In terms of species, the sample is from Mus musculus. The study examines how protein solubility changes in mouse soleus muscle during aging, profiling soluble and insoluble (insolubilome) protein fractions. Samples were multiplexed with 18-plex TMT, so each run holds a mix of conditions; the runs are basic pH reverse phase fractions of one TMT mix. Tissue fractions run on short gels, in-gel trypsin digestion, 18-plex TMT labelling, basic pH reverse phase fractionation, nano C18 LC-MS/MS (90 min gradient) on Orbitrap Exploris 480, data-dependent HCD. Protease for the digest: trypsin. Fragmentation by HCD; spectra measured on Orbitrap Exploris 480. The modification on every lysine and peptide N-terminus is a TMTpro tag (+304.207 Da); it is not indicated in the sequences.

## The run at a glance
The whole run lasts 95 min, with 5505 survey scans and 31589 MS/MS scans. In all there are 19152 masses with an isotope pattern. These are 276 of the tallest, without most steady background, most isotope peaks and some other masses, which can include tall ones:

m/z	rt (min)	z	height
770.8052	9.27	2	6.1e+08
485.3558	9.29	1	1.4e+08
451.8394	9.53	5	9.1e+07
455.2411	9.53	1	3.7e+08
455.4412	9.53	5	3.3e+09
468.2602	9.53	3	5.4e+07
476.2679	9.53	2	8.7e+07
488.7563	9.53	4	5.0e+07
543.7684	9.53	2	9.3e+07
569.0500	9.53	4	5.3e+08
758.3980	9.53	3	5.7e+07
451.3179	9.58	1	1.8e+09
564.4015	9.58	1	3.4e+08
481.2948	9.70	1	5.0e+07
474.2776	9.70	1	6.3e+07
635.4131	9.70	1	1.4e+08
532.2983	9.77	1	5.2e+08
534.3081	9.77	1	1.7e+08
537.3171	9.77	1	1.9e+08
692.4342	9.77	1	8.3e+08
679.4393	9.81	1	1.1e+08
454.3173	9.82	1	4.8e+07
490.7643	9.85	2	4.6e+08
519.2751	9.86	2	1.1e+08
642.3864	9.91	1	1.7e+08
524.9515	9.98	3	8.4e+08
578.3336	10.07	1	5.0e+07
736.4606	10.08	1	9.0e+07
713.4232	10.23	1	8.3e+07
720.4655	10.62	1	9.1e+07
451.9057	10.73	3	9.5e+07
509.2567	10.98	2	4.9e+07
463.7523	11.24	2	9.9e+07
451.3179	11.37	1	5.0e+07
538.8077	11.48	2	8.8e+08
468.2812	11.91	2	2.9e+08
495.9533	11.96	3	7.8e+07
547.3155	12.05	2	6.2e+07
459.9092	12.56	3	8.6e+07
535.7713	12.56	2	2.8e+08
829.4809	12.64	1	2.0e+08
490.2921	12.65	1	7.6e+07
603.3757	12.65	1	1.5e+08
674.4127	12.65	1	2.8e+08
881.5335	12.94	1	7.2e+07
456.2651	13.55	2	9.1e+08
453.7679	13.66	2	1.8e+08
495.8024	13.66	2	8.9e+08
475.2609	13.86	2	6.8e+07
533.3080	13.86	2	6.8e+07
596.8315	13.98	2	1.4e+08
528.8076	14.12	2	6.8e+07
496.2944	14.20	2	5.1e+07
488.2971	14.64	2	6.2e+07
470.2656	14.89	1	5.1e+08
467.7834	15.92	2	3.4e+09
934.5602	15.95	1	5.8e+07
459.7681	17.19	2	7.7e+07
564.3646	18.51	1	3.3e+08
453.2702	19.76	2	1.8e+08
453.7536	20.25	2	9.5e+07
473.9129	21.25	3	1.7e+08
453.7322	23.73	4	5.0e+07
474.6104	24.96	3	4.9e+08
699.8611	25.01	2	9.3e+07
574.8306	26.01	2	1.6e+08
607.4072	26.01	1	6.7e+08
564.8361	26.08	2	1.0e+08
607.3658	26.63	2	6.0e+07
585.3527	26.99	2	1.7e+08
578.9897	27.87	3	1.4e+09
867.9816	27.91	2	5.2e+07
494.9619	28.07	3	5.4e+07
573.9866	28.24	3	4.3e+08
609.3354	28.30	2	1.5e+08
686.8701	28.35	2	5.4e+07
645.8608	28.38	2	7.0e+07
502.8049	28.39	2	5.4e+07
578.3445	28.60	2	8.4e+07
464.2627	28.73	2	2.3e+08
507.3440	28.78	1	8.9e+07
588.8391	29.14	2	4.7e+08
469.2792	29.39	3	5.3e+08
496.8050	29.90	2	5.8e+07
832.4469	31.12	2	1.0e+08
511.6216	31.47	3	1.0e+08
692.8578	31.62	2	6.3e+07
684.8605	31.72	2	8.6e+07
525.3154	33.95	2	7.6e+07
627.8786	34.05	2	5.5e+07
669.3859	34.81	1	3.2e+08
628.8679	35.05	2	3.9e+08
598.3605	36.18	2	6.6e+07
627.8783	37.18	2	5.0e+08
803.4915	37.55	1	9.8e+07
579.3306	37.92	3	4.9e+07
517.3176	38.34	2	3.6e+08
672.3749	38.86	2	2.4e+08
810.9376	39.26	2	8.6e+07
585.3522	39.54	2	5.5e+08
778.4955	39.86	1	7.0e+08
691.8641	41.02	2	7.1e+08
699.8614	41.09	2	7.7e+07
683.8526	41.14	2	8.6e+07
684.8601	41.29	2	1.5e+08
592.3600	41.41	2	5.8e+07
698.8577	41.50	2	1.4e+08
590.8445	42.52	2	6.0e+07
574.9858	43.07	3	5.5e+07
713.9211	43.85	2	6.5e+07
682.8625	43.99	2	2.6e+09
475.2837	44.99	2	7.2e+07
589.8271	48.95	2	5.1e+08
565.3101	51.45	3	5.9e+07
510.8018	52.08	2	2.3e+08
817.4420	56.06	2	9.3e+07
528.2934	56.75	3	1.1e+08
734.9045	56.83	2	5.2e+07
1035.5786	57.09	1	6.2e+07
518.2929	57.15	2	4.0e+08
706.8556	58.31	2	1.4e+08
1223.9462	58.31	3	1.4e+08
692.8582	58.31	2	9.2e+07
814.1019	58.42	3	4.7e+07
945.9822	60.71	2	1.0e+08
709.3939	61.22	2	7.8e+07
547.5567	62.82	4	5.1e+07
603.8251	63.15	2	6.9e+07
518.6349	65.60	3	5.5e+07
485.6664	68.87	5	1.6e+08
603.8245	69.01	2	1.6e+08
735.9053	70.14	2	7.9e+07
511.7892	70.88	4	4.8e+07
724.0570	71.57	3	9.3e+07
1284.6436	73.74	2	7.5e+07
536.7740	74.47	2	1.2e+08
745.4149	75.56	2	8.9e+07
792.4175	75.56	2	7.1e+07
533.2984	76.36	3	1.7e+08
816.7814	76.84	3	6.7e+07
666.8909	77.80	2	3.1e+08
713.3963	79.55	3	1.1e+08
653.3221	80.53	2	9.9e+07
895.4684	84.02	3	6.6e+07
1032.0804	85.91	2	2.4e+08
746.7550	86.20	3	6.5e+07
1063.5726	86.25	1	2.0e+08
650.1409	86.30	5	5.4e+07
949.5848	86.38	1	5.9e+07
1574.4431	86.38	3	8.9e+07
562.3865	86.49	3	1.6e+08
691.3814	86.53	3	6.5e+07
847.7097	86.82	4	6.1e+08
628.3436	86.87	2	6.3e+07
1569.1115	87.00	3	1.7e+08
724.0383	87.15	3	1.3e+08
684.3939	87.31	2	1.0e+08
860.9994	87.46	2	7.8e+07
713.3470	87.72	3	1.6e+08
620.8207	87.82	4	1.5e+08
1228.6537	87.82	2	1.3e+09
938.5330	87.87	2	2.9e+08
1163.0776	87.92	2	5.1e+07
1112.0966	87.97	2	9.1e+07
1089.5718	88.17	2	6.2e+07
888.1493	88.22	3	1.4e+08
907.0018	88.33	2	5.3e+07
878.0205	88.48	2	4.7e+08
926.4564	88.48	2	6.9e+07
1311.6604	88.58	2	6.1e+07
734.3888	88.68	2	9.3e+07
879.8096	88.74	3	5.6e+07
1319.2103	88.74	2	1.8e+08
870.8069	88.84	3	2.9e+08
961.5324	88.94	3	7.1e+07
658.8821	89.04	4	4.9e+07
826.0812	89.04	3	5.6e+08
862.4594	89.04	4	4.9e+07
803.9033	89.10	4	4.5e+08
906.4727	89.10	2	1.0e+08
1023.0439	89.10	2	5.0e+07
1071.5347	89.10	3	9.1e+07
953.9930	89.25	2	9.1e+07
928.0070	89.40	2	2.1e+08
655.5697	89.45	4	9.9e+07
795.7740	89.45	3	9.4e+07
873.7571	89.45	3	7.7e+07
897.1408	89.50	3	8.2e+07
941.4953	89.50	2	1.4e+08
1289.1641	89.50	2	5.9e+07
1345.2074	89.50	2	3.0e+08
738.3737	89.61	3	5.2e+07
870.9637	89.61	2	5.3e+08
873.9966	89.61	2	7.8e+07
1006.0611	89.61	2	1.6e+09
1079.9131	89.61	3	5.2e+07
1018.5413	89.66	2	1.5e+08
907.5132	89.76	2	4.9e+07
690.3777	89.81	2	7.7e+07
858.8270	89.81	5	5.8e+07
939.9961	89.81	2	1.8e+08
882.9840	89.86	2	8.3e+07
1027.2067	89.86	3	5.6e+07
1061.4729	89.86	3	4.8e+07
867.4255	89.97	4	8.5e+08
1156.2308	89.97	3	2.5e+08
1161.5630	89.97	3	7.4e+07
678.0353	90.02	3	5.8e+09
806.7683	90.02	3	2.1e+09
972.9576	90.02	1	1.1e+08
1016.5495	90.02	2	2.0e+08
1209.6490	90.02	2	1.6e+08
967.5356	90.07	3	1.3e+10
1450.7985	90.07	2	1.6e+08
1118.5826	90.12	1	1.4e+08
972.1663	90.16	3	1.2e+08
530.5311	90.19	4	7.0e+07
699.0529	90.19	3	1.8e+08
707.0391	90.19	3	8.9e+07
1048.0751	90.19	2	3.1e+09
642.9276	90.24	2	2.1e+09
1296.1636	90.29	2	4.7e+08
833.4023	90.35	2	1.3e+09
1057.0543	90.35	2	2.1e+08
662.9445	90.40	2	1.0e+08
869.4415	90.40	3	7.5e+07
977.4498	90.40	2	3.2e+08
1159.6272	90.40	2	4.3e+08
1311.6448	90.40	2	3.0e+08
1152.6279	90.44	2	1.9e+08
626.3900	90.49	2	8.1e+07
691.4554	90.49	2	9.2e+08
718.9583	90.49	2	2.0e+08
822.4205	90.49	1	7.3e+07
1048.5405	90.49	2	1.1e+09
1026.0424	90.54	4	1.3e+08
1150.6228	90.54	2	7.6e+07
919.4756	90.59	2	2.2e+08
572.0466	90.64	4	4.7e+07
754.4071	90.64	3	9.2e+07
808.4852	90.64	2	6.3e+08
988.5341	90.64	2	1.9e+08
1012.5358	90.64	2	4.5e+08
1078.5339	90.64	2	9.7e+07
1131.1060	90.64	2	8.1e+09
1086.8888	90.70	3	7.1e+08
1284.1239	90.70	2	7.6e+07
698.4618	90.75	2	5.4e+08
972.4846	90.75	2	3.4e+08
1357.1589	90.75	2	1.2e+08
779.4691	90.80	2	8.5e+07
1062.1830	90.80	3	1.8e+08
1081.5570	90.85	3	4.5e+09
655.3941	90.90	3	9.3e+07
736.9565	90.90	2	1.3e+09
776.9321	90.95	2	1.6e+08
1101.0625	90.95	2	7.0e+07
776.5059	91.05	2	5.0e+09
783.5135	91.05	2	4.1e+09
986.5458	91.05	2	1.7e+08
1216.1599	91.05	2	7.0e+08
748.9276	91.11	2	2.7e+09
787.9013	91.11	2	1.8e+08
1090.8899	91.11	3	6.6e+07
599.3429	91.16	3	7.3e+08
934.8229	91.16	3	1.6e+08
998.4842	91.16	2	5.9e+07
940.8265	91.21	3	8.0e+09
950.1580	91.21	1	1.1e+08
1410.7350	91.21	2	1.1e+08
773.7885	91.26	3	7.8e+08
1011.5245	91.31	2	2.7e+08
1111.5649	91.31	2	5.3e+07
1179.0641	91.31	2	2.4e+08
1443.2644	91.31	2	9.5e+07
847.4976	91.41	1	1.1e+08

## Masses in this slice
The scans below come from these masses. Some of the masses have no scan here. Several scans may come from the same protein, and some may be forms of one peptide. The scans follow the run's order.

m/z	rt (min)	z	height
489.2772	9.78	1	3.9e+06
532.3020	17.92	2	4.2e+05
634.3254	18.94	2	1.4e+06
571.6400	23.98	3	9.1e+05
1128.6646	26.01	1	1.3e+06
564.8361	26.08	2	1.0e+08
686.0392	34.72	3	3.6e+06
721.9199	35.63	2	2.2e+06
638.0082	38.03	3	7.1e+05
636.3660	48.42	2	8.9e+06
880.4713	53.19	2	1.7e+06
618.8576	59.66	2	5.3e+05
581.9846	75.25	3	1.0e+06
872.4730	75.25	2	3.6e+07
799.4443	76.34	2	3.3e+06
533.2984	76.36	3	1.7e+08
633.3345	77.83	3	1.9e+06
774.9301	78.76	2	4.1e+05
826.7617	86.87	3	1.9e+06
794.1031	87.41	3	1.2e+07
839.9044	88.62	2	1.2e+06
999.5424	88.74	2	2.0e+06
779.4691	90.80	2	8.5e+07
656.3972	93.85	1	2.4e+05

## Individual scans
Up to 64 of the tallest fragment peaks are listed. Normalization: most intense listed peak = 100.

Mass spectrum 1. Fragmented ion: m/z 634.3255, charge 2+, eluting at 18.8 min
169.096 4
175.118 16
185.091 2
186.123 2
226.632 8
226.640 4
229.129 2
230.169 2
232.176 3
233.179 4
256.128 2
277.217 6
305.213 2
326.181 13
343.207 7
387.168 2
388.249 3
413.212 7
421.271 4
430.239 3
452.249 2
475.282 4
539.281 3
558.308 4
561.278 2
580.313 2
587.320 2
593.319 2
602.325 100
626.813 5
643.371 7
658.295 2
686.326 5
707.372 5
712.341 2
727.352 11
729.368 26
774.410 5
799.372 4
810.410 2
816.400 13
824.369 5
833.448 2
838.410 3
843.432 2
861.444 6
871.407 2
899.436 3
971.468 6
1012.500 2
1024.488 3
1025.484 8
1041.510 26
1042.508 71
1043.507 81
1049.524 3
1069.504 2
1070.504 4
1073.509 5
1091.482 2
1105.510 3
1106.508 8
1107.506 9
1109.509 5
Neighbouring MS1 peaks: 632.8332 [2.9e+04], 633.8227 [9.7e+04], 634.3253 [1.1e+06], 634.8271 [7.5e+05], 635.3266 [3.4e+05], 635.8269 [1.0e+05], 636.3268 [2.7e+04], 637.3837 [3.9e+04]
Plausible peptides:
1. M(ox)SPAMSPAR | very strong, 99%
Source protein: Titin (Ttn, A2ASS6)
Explained peaks: 602.33 is parent-CH4SO++; 729.37 is y7+; 175.12 is y1+; 326.18 is y3-NH3+; 816.40 is y8+; 413.21 is y4-NH3+; 643.37 is b4-CH4SO+; 343.21 is y3+; 861.44 is b6-CH4SO+; 774.41 is b5-CH4SO+; 707.37 is b4+; 799.37 is y8-NH3+; 475.28 is b2-CH4SO+; 430.24 is y4+; 539.28 is b2+; 838.41 is b5+; 305.21 is cleaved tag; 712.34 is y7-NH3+; 561.28 is y5+; 452.25 is b1+; 810.41 is a5+; 229.13 is y2-NH3+

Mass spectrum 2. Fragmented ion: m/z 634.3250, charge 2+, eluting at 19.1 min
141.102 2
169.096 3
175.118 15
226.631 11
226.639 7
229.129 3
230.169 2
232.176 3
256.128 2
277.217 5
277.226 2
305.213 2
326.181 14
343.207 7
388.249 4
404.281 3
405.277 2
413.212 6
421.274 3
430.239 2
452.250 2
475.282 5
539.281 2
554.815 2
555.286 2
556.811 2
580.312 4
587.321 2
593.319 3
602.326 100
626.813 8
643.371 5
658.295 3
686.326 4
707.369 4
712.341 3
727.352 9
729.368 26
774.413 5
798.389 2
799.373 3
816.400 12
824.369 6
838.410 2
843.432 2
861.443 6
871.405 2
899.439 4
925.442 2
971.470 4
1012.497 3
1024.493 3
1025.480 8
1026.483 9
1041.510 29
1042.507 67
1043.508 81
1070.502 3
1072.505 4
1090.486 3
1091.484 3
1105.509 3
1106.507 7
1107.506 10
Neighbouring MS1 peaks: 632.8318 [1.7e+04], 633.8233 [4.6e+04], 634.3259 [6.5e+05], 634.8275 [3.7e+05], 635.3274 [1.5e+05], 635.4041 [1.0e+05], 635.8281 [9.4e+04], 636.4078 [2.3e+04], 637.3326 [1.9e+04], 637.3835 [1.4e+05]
The same precursor as scan 1 and at about the same time. The peaks in common include scan 1's b2+, b4+, b5+, y1+, y3+, y4+, y7+ and y8+.
Plausible peptides:
1. M(ox)SPAMSPAR | very strong, 99%
Source protein: Titin (Ttn, A2ASS6)
Explained peaks: 602.33 is parent-CH4SO++; 729.37 is y7+; 175.12 is y1+; 326.18 is y3-NH3+; 816.40 is y8+; 343.21 is y3+; 861.44 is b6-CH4SO+; 413.21 is y4-NH3+; 774.41 is b5-CH4SO+; 643.37 is b4-CH4SO+; 475.28 is b2-CH4SO+; 707.37 is b4+; 799.37 is y8-NH3+; 712.34 is y7-NH3+; 229.13 is y2-NH3+; 452.25 is b1+; 430.24 is y4+; 305.21 is cleaved tag; 539.28 is b2+; 798.39 is y8-H2O+; 925.44 is b6+; 838.41 is b5+

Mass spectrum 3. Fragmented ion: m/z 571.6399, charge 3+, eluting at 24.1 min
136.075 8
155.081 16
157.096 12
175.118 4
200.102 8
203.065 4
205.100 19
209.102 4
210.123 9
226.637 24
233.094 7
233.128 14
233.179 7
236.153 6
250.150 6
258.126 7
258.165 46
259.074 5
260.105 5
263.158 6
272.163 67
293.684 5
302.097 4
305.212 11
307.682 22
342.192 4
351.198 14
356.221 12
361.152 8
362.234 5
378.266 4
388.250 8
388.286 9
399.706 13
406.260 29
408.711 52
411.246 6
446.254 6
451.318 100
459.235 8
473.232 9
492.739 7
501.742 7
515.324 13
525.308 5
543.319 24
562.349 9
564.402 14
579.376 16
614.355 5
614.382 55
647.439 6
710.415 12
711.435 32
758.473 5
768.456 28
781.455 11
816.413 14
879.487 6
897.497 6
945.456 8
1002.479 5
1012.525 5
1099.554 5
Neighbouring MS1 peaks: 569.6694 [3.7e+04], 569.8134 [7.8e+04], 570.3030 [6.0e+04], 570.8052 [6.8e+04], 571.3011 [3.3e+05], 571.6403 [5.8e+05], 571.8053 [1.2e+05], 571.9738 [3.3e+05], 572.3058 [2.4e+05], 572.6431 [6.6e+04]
Plausible peptides:
1. THASDEGPYK | very strong, 99%
Source protein: Titin (Ttn, A2ASS6)
Explained peaks: 451.32 is y1+; 272.16 is b2++; 614.38 is y2+; 408.71 is b5++; 711.44 is y3+; 406.26 is b1+; 768.46 is y4+; 543.32 is b2+; 307.68 is b3++; 155.08 is internal GP; 816.41 is b5+; 351.20 is b4++; 399.71 is b5-H2O++; 515.32 is a2+; 356.22 is y3++; 305.21 is cleaved tag; 473.23 is b6++; 136.08 is Y immonium; 945.46 is b6+; 501.74 is b7++; 492.74 is b7-H2O++; 263.16 is b2-H2O++; 897.50 is y5+; 879.49 is y5-H2O+; 1012.53 is y6+; 614.36 is b3+; 1002.48 is b7+; 525.31 is b2-H2O+; 378.27 is a1+; 209.10 is internal HA; 302.10 is internal DEG; 203.07 is internal SD; 342.19 is b4-H2O++

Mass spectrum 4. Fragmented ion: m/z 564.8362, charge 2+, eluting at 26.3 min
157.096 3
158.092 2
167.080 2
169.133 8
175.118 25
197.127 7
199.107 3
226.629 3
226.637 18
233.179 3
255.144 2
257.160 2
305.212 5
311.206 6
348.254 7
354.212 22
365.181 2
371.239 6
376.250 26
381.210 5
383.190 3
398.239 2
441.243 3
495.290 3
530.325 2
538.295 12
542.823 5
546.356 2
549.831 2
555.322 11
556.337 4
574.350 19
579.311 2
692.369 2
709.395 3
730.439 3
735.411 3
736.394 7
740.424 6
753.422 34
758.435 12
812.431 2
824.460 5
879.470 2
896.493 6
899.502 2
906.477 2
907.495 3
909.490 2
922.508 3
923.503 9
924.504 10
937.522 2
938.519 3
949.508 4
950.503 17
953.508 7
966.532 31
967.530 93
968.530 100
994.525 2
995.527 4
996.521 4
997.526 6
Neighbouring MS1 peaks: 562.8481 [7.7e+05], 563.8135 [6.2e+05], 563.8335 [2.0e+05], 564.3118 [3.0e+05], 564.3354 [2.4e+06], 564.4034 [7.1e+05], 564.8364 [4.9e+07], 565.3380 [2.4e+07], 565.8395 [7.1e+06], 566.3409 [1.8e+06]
Plausible peptides:
1. APTPSPVR | strong, 85%
2. another sequence or form | very weak, 15%
Source protein: Titin (Ttn, A2ASS6)
Explained peaks: 753.42 is y7+; 376.25 is b1+; 175.12 is y1+; 354.21 is y3-NH3+; 574.35 is b3+; 538.30 is y5-NH3+; 758.44 is b5+; 555.32 is y5+; 348.25 is a1+; 736.39 is y7-NH3+; 371.24 is y3+; 740.42 is b5-H2O+; 305.21 is cleaved tag; 381.21 is internal PSPV; 556.34 is b3-H2O+; 383.19 is internal PTPS; 441.24 is y4-NH3+; 735.41 is y7-H2O+; 730.44 is a5+; 158.09 is y1-NH3+; 257.16 is y2-NH3+; 546.36 is a3+; 579.31 is internal PTPSPV

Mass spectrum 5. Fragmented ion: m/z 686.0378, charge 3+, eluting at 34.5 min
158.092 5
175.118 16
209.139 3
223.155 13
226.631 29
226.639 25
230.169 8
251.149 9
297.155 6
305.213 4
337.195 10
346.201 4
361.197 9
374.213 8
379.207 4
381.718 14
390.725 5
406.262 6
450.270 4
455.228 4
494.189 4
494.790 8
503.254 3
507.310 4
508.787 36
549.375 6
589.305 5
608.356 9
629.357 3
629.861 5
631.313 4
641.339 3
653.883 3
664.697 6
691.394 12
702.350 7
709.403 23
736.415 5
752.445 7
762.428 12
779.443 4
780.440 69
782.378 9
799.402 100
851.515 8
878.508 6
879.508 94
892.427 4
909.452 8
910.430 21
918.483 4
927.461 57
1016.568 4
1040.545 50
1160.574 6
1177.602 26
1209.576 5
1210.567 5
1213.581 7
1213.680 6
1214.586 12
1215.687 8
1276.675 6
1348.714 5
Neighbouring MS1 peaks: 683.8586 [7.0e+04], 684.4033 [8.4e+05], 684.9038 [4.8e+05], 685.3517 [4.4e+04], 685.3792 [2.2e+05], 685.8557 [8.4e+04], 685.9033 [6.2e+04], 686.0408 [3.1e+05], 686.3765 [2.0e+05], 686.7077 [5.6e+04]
Plausible peptides:
1. TTTTAVHIQPAQEQAR | very strong, 99%
Source protein: Titin (Ttn, A2ASS6)
Explained peaks: 799.40 is y7+; 879.51 is b6+; 780.44 is b5+; 927.46 is y8+; 1040.55 is y9+; 508.79 is b7++; 1177.60 is y10+; 709.40 is b4+; 910.43 is y8-NH3+; 175.12 is y1+; 223.16 is internal HI-CO; 762.43 is b5-H2O+; 691.39 is b4-H2O+; 782.38 is y7-NH3+; 608.36 is b3+; 251.15 is internal HI; 909.45 is y8-H2O+; 851.52 is a6+; 374.21 is y3+; 752.45 is a5+; 702.35 is y6+; 406.26 is b1+; 1276.68 is y11+; 297.16 is internal QPA; 1160.57 is y10-NH3+; 589.31 is y10++; 629.86 is b9++ 13C; 158.09 is y1-NH3+; 379.21 is internal HIQ; 1016.57 is b7+; 631.31 is y5+; 305.21 is cleaved tag; 507.31 is b2+; 455.23 is y8-H2O++; 629.36 is b9++; 503.25 is y4+

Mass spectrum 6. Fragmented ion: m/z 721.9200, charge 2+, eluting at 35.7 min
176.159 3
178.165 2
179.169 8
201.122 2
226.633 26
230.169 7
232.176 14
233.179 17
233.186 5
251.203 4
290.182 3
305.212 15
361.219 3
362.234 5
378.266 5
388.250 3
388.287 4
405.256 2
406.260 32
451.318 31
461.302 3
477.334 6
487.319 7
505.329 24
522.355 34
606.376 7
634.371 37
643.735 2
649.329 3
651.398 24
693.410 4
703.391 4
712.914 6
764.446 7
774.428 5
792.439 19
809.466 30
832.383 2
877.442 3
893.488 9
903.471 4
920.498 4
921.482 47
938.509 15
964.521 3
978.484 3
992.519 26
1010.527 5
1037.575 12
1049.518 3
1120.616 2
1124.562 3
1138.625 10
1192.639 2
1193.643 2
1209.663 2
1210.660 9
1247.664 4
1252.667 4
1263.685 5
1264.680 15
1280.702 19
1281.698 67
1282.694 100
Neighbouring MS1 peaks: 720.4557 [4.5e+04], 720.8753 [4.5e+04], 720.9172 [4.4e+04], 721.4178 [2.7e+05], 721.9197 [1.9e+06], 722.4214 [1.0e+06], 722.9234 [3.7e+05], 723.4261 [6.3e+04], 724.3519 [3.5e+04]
Plausible peptides:
1. TVESAEAK | very strong, 99%
Source protein: a variant or close relative of Titin (Ttn, A2ASS6)
Explained peaks: 921.48 is b6+; 634.37 is b3+; 522.36 is y2+; 406.26 is b1+; 451.32 is y1+; 809.47 is y5+; 992.52 is b7+; 651.40 is y3+; 505.33 is b2+; 792.44 is b5+; 938.51 is y6+; 305.21 is cleaved tag; 1037.58 is y7+; 893.49 is a6+; 764.45 is a5+; 606.38 is a3+; 487.32 is b2-H2O+; 712.91 is parent-H2O++; 477.33 is a2+; 774.43 is b5-H2O+; 378.27 is a1+; 703.39 is b4-H2O+; 903.47 is b6-H2O+; 920.50 is y6-H2O+; 964.52 is a7+

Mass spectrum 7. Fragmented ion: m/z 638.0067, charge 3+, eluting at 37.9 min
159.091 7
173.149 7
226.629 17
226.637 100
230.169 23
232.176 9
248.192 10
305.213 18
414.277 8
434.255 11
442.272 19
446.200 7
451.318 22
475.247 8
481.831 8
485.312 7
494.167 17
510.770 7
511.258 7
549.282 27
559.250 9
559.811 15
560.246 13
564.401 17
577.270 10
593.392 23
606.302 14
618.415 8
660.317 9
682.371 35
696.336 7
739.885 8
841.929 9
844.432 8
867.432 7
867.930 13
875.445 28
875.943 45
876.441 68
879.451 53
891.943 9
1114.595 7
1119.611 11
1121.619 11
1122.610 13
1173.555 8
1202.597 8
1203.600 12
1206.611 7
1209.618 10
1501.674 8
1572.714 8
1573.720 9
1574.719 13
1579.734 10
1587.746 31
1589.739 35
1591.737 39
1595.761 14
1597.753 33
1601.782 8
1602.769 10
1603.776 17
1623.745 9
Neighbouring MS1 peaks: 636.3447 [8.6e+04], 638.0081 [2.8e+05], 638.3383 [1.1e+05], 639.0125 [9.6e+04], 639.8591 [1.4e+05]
Plausible peptides:
1. EDGWRGGQEAAK | strong, 90%
Source protein: Serine/threonine-protein kinase SBK2 (Sbk2, P0C5K1)
Explained peaks: 682.37 is y10++; 549.28 is b2+; 593.39 is y3+; 451.32 is y1+; 305.21 is cleaved tag; 606.30 is b3+; 434.26 is b1+; 660.32 is b9++; 1173.56 is b8-NH3+; 739.89 is y11++; 159.09 is W immonium

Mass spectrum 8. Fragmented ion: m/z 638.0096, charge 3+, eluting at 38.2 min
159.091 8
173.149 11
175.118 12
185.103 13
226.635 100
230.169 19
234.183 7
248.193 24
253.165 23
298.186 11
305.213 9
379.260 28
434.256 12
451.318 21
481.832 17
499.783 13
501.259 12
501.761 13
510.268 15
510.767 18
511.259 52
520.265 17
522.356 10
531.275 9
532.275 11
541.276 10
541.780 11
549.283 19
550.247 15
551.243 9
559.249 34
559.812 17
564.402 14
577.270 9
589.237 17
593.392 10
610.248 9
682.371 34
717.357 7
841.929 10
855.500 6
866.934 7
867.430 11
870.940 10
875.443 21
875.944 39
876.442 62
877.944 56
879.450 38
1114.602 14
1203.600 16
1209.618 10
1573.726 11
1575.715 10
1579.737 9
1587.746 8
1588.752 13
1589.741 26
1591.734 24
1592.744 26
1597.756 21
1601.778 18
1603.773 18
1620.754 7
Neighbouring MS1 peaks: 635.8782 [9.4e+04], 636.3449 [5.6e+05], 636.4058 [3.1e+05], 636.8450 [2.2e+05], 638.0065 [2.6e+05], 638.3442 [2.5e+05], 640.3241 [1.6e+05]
The same precursor as scan 7 and at about the same time. Recurring here: that scan's b1+, b2+, y1+, y3+ and y10++.
Plausible peptides:
1. EDGWRGGQEAAK | strong, 90%
Source protein: Serine/threonine-protein kinase SBK2 (Sbk2, P0C5K1)
Explained peaks: 682.37 is y10++; 253.17 is y2-NH3++; 451.32 is y1+; 549.28 is b2+; 434.26 is b1+; 522.36 is y2+; 593.39 is y3+; 531.28 is b2-H2O+; 305.21 is cleaved tag; 159.09 is W immonium

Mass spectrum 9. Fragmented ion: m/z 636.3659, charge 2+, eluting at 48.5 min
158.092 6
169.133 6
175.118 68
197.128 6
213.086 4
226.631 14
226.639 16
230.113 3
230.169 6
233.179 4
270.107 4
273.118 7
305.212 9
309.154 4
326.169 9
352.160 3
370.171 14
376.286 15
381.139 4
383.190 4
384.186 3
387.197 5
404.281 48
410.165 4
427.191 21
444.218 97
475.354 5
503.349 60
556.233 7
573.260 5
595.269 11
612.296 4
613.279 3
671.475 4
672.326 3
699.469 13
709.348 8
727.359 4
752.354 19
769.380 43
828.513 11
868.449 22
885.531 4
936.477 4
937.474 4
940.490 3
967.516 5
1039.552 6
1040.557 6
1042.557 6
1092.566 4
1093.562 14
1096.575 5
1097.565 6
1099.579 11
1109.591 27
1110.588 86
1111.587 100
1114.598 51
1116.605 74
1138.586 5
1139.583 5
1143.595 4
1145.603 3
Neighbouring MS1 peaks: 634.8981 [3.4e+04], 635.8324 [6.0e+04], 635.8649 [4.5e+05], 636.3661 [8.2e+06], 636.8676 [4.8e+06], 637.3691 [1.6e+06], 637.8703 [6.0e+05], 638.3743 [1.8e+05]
Plausible peptides:
1. VVPVEGPDR | very strong, 99%
Source protein: Tenascin XB (Tnxb, A0A5F8MPH8)
Explained peaks: 444.22 is y4+; 175.12 is y1+; 503.35 is b2+; 404.28 is b1+; 769.38 is y7+; 868.45 is y8+; 427.19 is y4-NH3+; 752.35 is y7-NH3+; 376.29 is a1+; 370.17 is y3-NH3+; 699.47 is b4+; 828.51 is b5+; 595.27 is internal PVEGPD; 305.21 is cleaved tag; 326.17 is internal PVE; 556.23 is y5-NH3+; 273.12 is y2-NH3+; 158.09 is y1-NH3+; 169.13 is internal VP-CO; 197.13 is internal VP; 573.26 is y5+; 387.20 is y3+; 475.35 is a2+; 270.11 is internal GPD; 383.19 is internal PVEG; 213.09 is internal PD; 671.48 is a4+; 885.53 is b6+; 672.33 is y6+

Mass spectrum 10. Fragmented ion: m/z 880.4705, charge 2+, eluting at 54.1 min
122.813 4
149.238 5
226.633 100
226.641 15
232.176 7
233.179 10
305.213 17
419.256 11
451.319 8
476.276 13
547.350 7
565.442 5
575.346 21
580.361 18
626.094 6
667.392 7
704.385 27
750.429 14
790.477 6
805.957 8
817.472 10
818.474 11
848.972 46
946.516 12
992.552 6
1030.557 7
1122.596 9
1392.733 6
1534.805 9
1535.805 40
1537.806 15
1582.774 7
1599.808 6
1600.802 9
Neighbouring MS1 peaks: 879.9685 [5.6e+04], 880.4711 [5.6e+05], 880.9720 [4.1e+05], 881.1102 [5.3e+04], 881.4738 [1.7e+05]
Plausible peptides:
1. NGVEIEM(ox)SEK | very strong, 99%
Source protein: Titin (Ttn, A2ASS6)
Explained peaks: 704.39 is b4+; 575.35 is b3+; 580.36 is y2+; 305.21 is cleaved tag; 750.43 is y4-CH4SO+; 476.28 is b2+; 946.52 is b6+; 419.26 is b1+; 817.47 is b5+; 451.32 is y1+; 667.39 is y3+; 547.35 is a3+; 992.55 is y6-CH4SO+

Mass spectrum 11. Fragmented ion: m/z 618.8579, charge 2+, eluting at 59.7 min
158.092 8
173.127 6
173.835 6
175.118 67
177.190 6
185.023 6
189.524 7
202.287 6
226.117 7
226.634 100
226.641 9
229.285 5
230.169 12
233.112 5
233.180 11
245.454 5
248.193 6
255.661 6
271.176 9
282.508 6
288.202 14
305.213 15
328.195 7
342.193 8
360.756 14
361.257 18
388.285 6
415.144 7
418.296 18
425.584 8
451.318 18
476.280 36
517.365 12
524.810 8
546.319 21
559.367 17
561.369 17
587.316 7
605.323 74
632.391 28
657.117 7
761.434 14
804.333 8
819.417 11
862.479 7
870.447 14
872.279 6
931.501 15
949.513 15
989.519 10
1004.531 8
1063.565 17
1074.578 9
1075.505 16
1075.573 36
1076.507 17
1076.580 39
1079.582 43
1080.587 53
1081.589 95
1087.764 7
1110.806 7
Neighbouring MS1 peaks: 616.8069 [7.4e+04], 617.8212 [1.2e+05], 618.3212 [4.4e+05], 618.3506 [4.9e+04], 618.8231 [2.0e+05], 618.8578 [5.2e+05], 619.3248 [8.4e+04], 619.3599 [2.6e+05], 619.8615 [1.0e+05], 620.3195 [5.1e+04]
Plausible peptides:
1. LVDETSIR | very strong, 99%
Source protein: Dystonin (Dst, Q91ZU6)
Explained peaks: 605.32 is y5+; 175.12 is y1+; 476.28 is y4+; 632.39 is b3+; 418.30 is b1+; 949.51 is b6+; 931.50 is b6-H2O+; 305.21 is cleaved tag; 761.43 is b4+; 288.20 is y2+; 517.37 is b2+; 819.42 is y7+; 271.18 is y2-NH3+; 158.09 is y1-NH3+; 862.48 is b5+; 587.32 is y5-H2O+

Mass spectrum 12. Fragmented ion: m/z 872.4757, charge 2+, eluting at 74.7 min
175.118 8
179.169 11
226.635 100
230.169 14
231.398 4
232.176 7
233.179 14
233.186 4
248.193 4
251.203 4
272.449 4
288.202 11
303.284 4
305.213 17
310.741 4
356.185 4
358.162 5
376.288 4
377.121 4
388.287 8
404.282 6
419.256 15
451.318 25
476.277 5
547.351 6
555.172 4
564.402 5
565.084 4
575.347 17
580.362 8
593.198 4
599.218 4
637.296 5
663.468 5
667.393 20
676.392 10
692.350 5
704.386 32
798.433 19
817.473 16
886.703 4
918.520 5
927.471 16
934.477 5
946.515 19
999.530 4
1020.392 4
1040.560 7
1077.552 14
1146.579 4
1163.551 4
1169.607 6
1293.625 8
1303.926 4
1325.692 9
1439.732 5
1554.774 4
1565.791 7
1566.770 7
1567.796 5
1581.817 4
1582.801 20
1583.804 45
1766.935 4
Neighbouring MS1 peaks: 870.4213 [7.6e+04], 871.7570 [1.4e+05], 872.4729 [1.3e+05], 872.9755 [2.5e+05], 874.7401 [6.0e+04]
Relative to scan 10, this peptide measures about 15.99 Da lighter. The peaks in common include that scan's b2+, b3+, b4+, b5+, b6+, y1+, y2+ and y3+.
Plausible peptides:
1. NGVEIEMSEK | very strong, 99%
Source protein: Titin (Ttn, A2ASS6)
Explained peaks: 704.39 is b4+; 451.32 is y1+; 667.39 is y3+; 798.43 is y4+; 946.52 is b6+; 575.35 is b3+; 305.21 is cleaved tag; 817.47 is b5+; 927.47 is y5+; 419.26 is b1+; 1077.55 is b7+; 676.39 is a4+; 1325.69 is y9+; 1293.63 is b9+; 580.36 is y2+; 1040.56 is y6+; 547.35 is a3+; 1169.61 is y7+; 918.52 is a6+; 476.28 is b2+; 1146.58 is b8-H2O+

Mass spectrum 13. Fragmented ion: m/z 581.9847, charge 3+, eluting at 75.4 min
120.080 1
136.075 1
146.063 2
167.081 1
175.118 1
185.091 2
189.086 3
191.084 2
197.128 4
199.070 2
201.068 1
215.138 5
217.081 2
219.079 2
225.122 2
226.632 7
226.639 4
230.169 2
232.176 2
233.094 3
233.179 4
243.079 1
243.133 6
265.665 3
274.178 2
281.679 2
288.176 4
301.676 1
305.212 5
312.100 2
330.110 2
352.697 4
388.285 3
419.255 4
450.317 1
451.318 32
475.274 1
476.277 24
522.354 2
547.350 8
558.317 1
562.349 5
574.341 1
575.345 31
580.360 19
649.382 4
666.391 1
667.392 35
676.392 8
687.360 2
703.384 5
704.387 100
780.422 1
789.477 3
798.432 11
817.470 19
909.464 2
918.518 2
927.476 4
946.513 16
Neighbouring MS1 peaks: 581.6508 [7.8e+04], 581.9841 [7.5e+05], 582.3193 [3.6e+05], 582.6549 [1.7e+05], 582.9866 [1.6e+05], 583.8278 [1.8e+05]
Same neutral mass as scan 12, in a different charge state. Shared peaks include scan 12's b4+, b5+, b6+, y1+, y2+, y3+, y4+ and y5+.
Plausible peptides:
1. NGVEIEMSEK | very strong, 99%
Source protein: Titin (Ttn, A2ASS6)
Explained peaks: 704.39 is b4+; 667.39 is y3+; 451.32 is y1+; 575.35 is b3+; 476.28 is b2+; 580.36 is y2+; 817.47 is b5+; 946.51 is b6+; 798.43 is y4+; 676.39 is a4+; 547.35 is a3+; 243.13 is internal EI; 215.14 is internal EI-CO; 562.35 is y2-H2O+; 305.21 is cleaved tag; 419.26 is b1+; 649.38 is y3-H2O+; 927.48 is y5+; 189.09 is internal SE-CO; 789.48 is a5+; 217.08 is internal SE; 199.07 is internal SE-H2O; 918.52 is a6+; 281.68 is y2-H2O++; 225.12 is internal EI-H2O; 909.46 is y5-H2O+; 687.36 is b4-NH3+; 191.08 is internal MS-CO; 219.08 is internal MS; 780.42 is y4-H2O+; 201.07 is internal MS-H2O; 558.32 is b3-NH3+

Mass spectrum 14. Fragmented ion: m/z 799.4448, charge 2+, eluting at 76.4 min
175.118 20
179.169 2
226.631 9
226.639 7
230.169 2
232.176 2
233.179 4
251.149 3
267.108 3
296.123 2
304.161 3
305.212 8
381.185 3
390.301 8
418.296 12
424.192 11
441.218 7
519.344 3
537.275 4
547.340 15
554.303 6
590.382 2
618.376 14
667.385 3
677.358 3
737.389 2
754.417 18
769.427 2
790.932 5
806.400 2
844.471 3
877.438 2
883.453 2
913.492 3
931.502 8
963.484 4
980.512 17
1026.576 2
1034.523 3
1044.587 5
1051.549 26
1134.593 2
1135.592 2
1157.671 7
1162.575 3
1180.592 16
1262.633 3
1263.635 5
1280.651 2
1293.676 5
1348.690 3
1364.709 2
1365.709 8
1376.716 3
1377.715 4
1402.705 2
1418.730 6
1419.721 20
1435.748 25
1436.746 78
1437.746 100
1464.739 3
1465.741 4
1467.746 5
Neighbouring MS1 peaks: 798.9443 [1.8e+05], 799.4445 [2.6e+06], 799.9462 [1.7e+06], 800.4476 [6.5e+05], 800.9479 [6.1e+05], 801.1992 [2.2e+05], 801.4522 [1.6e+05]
Plausible peptides:
1. LEAPESILHER | very strong, 99%
Source protein: Titin (Ttn, A2ASS6)
Explained peaks: 1051.55 is y9+; 175.12 is y1+; 754.42 is y6+; 980.51 is y8+; 1180.59 is y10+; 547.34 is b2+; 618.38 is b3+; 418.30 is b1+; 424.19 is y3-NH3+; 931.50 is b6+; 305.21 is cleaved tag; 390.30 is a1+; 1157.67 is b8+; 441.22 is y3+; 554.30 is y4+; 790.93 is parent-NH3++; 1044.59 is b7+; 537.28 is y4-NH3+; 963.48 is y8-NH3+; 251.15 is internal LH; 844.47 is b5+; 304.16 is y2+; 1034.52 is y9-NH3+; 913.49 is b6-H2O+; 519.34 is a2+; 267.11 is internal HE; 1162.58 is y10-H2O+; 677.36 is internal PESILH; 667.39 is y5+; 737.39 is y6-NH3+; 590.38 is a3+; 1026.58 is b7-H2O+; 883.45 is y7+

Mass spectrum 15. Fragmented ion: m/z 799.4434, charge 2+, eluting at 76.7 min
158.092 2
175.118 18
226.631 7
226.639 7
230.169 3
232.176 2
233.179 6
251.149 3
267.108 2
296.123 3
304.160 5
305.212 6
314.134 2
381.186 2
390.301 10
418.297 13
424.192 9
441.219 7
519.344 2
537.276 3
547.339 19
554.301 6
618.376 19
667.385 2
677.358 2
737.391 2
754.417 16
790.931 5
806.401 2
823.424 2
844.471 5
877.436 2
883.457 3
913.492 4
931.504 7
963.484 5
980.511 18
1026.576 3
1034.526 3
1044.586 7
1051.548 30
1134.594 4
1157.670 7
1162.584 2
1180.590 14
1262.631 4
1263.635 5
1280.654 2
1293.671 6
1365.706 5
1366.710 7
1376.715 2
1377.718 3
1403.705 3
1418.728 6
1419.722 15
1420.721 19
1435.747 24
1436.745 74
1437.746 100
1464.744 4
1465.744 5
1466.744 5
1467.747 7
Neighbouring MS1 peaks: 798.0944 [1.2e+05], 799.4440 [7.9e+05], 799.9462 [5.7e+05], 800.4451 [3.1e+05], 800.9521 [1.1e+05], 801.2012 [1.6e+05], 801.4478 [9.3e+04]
Same precursor as scan 14 and at about the same time. The peaks in common include that scan's y3+, y4+, y5+, y6+, y7+, y8+, y9+ and y10+.
Plausible peptides:
1. LEAPESILHER | very strong, 99%
Source protein: Titin (Ttn, A2ASS6)
Explained peaks: 1051.55 is y9+; 618.38 is b3+; 547.34 is b2+; 980.51 is y8+; 175.12 is y1+; 754.42 is y6+; 1180.59 is y10+; 418.30 is b1+; 390.30 is a1+; 424.19 is y3-NH3+; 931.50 is b6+; 441.22 is y3+; 1044.59 is b7+; 1157.67 is b8+; 305.21 is cleaved tag; 554.30 is y4+; 790.93 is parent-NH3++; 304.16 is y2+; 963.48 is y8-NH3+; 844.47 is b5+; 913.49 is b6-H2O+; 537.28 is y4-NH3+; 883.46 is y7+; 1034.53 is y9-NH3+; 251.15 is internal LH; 296.12 is internal PES-H2O; 1026.58 is b7-H2O+; 737.39 is y6-NH3+; 267.11 is internal HE; 1162.58 is y10-H2O+; 667.39 is y5+; 519.34 is a2+; 677.36 is internal PESILH; 314.13 is internal PES; 158.09 is y1-NH3+

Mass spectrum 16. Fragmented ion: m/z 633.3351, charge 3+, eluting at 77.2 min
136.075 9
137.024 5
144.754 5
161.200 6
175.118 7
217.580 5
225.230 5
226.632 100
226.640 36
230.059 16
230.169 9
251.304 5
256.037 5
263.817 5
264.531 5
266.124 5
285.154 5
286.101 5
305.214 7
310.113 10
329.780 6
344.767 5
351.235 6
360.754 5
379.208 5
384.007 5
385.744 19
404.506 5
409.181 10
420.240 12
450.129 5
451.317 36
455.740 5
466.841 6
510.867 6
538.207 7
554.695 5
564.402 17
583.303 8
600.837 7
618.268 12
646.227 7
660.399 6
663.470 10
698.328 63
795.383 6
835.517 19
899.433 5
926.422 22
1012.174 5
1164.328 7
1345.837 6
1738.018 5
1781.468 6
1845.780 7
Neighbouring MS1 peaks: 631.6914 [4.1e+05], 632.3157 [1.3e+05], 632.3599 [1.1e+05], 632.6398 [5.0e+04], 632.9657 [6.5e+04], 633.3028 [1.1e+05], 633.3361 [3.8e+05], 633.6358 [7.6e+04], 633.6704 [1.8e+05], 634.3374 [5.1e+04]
Plausible peptides:
1. DYDPMHGDVIK | very strong, 99%
Source protein: Tyrosine-protein kinase Lyn (Lyn, P25911)
Explained peaks: 698.33 is b3+; 451.32 is y1+; 926.42 is b5+; 835.52 is y5+; 564.40 is y2+; 618.27 is b8++; 420.24 is b1+; 310.11 is internal HGD; 409.18 is internal HGDV; 663.47 is y3+; 136.08 is Y immonium; 583.30 is b2+; 538.21 is internal PMHGD; 305.21 is cleaved tag; 600.84 is y8++; 795.38 is b4+

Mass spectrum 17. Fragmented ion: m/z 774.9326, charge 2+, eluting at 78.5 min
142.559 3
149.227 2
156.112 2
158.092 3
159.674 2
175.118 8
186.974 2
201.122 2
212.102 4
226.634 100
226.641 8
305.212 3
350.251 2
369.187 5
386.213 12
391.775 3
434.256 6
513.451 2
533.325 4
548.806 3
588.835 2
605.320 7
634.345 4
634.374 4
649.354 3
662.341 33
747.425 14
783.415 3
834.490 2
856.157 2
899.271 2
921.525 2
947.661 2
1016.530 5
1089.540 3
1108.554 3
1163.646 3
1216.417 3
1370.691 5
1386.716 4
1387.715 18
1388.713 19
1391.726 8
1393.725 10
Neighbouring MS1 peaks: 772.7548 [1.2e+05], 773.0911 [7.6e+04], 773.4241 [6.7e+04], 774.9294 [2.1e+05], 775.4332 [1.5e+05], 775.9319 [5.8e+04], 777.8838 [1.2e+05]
Plausible peptides:
1. EVTISSLEPNR | strong, 90%
Source protein: Tenascin XB (Tnxb, A0A5F8MPH8)
Explained peaks: 386.21 is y3+; 175.12 is y1+; 434.26 is b1+; 369.19 is y3-NH3+; 1016.53 is y9+; 533.33 is b2+; 634.37 is b3+; 1163.65 is b8+; 158.09 is y1-NH3+; 305.21 is cleaved tag; 834.49 is b5+; 921.53 is b6+

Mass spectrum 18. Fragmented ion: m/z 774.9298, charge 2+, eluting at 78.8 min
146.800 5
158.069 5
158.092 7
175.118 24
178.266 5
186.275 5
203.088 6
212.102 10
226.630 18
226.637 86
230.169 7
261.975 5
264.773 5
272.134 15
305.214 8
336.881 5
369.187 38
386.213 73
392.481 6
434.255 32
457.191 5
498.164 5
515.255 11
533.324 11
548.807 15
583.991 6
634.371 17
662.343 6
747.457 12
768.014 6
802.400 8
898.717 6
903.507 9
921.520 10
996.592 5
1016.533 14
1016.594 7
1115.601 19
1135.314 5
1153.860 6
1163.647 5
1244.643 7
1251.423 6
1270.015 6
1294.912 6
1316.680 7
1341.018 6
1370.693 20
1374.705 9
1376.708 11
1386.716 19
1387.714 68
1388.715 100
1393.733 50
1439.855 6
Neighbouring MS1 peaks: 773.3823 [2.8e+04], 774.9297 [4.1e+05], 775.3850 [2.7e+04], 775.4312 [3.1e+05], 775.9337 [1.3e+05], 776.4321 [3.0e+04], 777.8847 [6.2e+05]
Same precursor as scan 17 and at about the same time. Shared peaks include that scan's b1+, b2+, b3+, b6+, b8+, y1+, y3+ and y9+.
Plausible peptides:
1. EVTISSLEPNR | very strong, 99%
Source protein: Tenascin XB (Tnxb, A0A5F8MPH8)
Explained peaks: 386.21 is y3+; 369.19 is y3-NH3+; 434.26 is b1+; 175.12 is y1+; 1115.60 is y10+; 634.37 is b3+; 272.13 is y2-NH3+; 1016.53 is y9+; 747.46 is b4+; 515.26 is y4+; 533.32 is b2+; 921.52 is b6+; 903.51 is b6-H2O+; 802.40 is y7+; 305.21 is cleaved tag; 158.09 is y1-NH3+; 1016.59 is b7-H2O+; 1163.65 is b8+

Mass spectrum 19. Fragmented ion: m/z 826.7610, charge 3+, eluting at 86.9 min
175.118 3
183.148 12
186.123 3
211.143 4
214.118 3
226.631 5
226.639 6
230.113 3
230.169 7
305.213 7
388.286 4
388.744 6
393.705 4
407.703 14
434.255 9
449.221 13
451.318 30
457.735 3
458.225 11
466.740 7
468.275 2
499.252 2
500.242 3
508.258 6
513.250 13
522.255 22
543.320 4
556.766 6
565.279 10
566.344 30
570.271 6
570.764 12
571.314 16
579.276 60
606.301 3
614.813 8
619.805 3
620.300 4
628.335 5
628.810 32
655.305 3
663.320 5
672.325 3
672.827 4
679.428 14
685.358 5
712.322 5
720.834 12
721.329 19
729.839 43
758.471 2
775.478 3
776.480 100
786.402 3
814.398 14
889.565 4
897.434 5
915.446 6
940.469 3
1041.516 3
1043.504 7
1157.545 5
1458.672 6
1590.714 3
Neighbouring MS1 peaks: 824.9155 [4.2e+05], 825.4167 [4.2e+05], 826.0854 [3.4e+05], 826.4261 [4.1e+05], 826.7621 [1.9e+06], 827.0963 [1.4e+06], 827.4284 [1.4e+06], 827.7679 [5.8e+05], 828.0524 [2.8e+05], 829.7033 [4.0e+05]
Plausible peptides:
1. EHGGETQNVSDMIPLDK | very strong, 99%
Source protein: Dystonin (Dst, Q91ZU6)
Explained peaks: 776.48 is y4+; 579.28 is b8++; 729.84 is b11++; 628.81 is b9++; 451.32 is y1+; 566.34 is y2+; 522.26 is b7++; 721.33 is b11-NH3++; 571.31 is b2+; 679.43 is y3+; 814.40 is b5+; 407.70 is b5++; 513.25 is b7-H2O++; 449.22 is b6-H2O++; 183.15 is internal IP-CO; 720.83 is b11-H2O++; 570.76 is b8-NH3++; 458.23 is b6++; 434.26 is b1+; 1043.50 is b7+; 305.21 is cleaved tag; 915.45 is b6+; 1458.67 is b11+; 570.27 is b8-H2O++; 388.74 is y4++; 628.34 is b3+; 663.32 is b10-H2O++; 897.43 is b6-H2O+; 1157.55 is b8+; 685.36 is b4+; 889.57 is y5+; 620.30 is b9-NH3++; 543.32 is a2+; 211.14 is internal IP; 672.83 is b10++ 13C; 186.12 is internal NV-CO; 786.40 is a5+; 619.81 is b9-H2O++; 214.12 is internal NV; 230.11 is internal TQ; 672.33 is b10++; 758.47 is y4-H2O+

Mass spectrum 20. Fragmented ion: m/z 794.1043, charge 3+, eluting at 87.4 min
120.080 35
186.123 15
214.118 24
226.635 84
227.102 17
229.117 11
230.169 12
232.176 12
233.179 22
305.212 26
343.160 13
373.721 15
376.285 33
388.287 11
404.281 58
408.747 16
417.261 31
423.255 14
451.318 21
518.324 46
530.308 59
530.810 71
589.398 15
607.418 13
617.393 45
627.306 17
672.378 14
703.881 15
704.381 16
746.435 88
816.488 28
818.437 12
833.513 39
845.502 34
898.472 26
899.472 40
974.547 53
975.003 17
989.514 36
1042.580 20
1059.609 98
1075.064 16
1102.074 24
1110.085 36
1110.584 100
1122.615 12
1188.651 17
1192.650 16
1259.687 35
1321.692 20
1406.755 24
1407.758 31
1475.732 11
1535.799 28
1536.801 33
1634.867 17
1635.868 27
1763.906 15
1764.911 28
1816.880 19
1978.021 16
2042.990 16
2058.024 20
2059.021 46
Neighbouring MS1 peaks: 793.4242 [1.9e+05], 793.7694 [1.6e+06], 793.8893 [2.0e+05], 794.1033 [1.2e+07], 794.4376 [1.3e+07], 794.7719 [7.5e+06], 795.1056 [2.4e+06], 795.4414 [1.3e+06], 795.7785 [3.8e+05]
Plausible peptides:
1. VNVEVEFAEPEPERK | very strong, 99%
Source protein: Titin (Ttn, A2ASS6)
Explained peaks: 1059.61 is y6+; 746.44 is b4+; 530.81 is y6++ 13C; 530.31 is y6++; 404.28 is b1+; 974.55 is b6+; 518.32 is b2+; 617.39 is b3+; 833.51 is y4+; 120.08 is F immonium; 1259.69 is y8+; 845.50 is b5+; 376.29 is a1+; 1536.80 is y10+ 13C; 1407.76 is y9+ 13C; 417.26 is y4++; 816.49 is y4-NH3+; 1764.91 is y12+ 13C; 1535.80 is y10+; 1635.87 is y11+ 13C; 305.21 is cleaved tag; 1406.76 is y9+; 214.12 is internal NV; 451.32 is y1+; 1321.69 is b9+; 1042.58 is y6-NH3+; 1188.65 is y7+; 227.10 is internal EP; 1634.87 is y11+; 704.38 is y9++ 13C; 408.75 is y4-NH3++; 1192.65 is b8+; 589.40 is a3+; 1763.91 is y12+; 703.88 is y9++; 186.12 is internal NV-CO; 607.42 is y2+; 343.16 is internal NVE; 229.12 is internal VE

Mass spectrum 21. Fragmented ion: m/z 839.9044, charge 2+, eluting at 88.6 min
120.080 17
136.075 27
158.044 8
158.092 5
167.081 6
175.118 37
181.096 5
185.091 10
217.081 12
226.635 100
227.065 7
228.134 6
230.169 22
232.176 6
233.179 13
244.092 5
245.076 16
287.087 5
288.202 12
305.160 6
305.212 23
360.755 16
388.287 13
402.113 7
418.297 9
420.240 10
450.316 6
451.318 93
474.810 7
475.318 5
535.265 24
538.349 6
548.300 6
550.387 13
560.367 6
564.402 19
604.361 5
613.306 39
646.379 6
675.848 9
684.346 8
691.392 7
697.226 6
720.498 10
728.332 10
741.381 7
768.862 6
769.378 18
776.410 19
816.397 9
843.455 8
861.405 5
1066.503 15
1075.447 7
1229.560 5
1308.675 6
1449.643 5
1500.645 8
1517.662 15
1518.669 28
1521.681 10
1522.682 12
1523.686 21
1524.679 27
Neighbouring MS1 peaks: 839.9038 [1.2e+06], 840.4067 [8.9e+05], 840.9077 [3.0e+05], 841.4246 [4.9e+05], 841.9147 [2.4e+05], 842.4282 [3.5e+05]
Plausible peptides:
1. GLESMEDYQFR | very strong, 98%
Source protein: Myeloid cell nuclear differentiation antigen-like protein (Mndal, D0QMC3)
Explained peaks: 613.31 is y4+; 175.12 is y1+; 136.08 is Y immonium; 305.21 is cleaved tag; 120.08 is F immonium; 1066.50 is b7+; 728.33 is y5+; 1075.45 is y8+; 691.39 is b4+; 305.16 is y2-NH3+; 604.36 is b3+; 475.32 is b2+; 158.09 is y1-NH3+; 1229.56 is b8+

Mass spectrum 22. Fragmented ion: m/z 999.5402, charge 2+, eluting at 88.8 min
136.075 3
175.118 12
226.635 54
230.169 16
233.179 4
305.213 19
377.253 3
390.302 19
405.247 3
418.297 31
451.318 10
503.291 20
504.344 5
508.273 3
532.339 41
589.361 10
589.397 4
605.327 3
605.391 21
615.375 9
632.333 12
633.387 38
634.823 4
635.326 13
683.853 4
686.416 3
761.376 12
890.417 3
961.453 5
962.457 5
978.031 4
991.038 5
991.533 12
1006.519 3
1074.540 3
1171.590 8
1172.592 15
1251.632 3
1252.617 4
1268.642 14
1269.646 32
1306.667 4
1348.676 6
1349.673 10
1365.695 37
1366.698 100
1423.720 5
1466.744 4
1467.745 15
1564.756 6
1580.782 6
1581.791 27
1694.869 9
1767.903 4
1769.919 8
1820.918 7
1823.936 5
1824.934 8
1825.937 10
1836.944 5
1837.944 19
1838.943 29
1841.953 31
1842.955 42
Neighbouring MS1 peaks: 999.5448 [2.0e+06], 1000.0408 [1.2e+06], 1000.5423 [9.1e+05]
Plausible peptides:
1. LNTPPPLAEEEGLASR | very strong, 99%
Source protein: Ankyrin-1 (Ank1, Q02357)
Explained peaks: 532.34 is b2+; 633.39 is b3+; 1365.70 is y13+; 418.30 is b1+; 605.39 is a3+; 503.29 is y5+; 390.30 is a1+; 305.21 is cleaved tag; 1268.64 is y12+; 761.38 is y7+; 175.12 is y1+; 632.33 is y6+; 615.38 is b3-H2O+; 1171.59 is y11+; 1580.78 is y15+; 1348.68 is y13-NH3+; 504.34 is a2+; 962.46 is y9+ 13C; 961.45 is y9+; 634.82 is y12++; 1466.74 is y14+; 508.27 is internal PPLAE; 405.25 is internal PPPL; 890.42 is y8+; 605.33 is internal PPPLAE; 1074.54 is y10+

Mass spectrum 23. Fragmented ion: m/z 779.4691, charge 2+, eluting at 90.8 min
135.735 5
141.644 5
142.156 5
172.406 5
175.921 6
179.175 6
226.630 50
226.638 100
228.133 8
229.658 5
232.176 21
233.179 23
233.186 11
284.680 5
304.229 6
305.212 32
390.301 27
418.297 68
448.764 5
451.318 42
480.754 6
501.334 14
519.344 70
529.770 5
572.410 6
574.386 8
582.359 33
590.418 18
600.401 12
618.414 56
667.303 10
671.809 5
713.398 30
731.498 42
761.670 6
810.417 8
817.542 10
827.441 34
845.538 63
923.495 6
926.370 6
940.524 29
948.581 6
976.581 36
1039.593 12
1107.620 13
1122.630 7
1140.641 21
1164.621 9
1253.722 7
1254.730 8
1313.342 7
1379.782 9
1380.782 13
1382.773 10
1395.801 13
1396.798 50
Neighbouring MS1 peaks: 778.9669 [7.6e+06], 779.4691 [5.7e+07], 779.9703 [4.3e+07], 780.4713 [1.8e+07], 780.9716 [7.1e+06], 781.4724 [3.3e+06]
Plausible peptides:
1. LTVLNMMK | very strong, 99%
Source protein: Titin (Ttn, A2ASS6)
Explained peaks: 519.34 is b2+; 418.30 is b1+; 845.54 is b5+; 618.41 is b3+; 451.32 is y1+; 731.50 is b4+; 976.58 is b6+; 827.44 is y4+; 582.36 is y2+; 305.21 is cleaved tag; 713.40 is y3+; 940.52 is y5+; 390.30 is a1+; 1140.64 is y7+; 590.42 is a3+; 501.33 is b2-H2O+; 1107.62 is b7+; 600.40 is b3-H2O+; 1039.59 is y6+; 817.54 is a5+; 810.42 is y4-NH3+; 228.13 is internal LN; 1122.63 is y7-H2O+; 923.50 is y5-NH3+; 948.58 is a6+

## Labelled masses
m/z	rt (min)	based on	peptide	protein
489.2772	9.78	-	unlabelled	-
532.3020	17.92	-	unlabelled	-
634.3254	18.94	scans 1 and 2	M(ox)SPAMSPAR	Ttn
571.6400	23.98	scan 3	THASDEGPYK	Ttn
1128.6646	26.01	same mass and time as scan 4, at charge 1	APTPSPVR	Ttn
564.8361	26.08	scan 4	APTPSPVR	Ttn
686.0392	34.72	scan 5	TTTTAVHIQPAQEQAR	Ttn
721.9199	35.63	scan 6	TVESAEAK	a variant or close relative of Ttn
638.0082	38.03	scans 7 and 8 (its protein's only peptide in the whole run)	EDGWRGGQEAAK	Sbk2 (rests on one peptide)
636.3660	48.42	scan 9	VVPVEGPDR	Tnxb
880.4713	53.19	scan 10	NGVEIEM(ox)SEK	Ttn
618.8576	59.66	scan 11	LVDETSIR	Dst
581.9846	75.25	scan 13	NGVEIEMSEK	Ttn
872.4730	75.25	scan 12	NGVEIEMSEK	Ttn
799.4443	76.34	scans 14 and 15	LEAPESILHER	Ttn
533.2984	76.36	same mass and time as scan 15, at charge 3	LEAPESILHER	Ttn
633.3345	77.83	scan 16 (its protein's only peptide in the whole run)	DYDPMHGDVIK	Lyn (rests on one peptide)
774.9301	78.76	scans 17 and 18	EVTISSLEPNR	Tnxb
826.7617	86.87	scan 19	EHGGETQNVSDMIPLDK	Dst
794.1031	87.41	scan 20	VNVEVEFAEPEPERK	Ttn
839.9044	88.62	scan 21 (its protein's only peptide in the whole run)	GLESMEDYQFR	Mndal (rests on one peptide)
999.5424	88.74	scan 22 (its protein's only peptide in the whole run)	LNTPPPLAEEEGLASR	Ank1 (rests on one peptide)
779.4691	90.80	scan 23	LTVLNMMK	Ttn
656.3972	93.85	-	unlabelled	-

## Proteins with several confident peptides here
- Scans 1, 2, 3, 4, 5, 6, 10, 12, 13, 14, 15, 20 and 23: 9 peptides of Titin (Ttn, A2ASS6) or of its close relatives.
- Scans 9, 17 and 18: 2 peptides of Tenascin XB (Tnxb, A0A5F8MPH8). These scans cover residues 1430-1438 and 3523-3533 of its 4356 residues.
- Scans 11 and 19: 2 peptides of Dystonin (Dst, Q91ZU6). These scans cover residues 2610-2626 and 2771-2778 of its 7393 residues.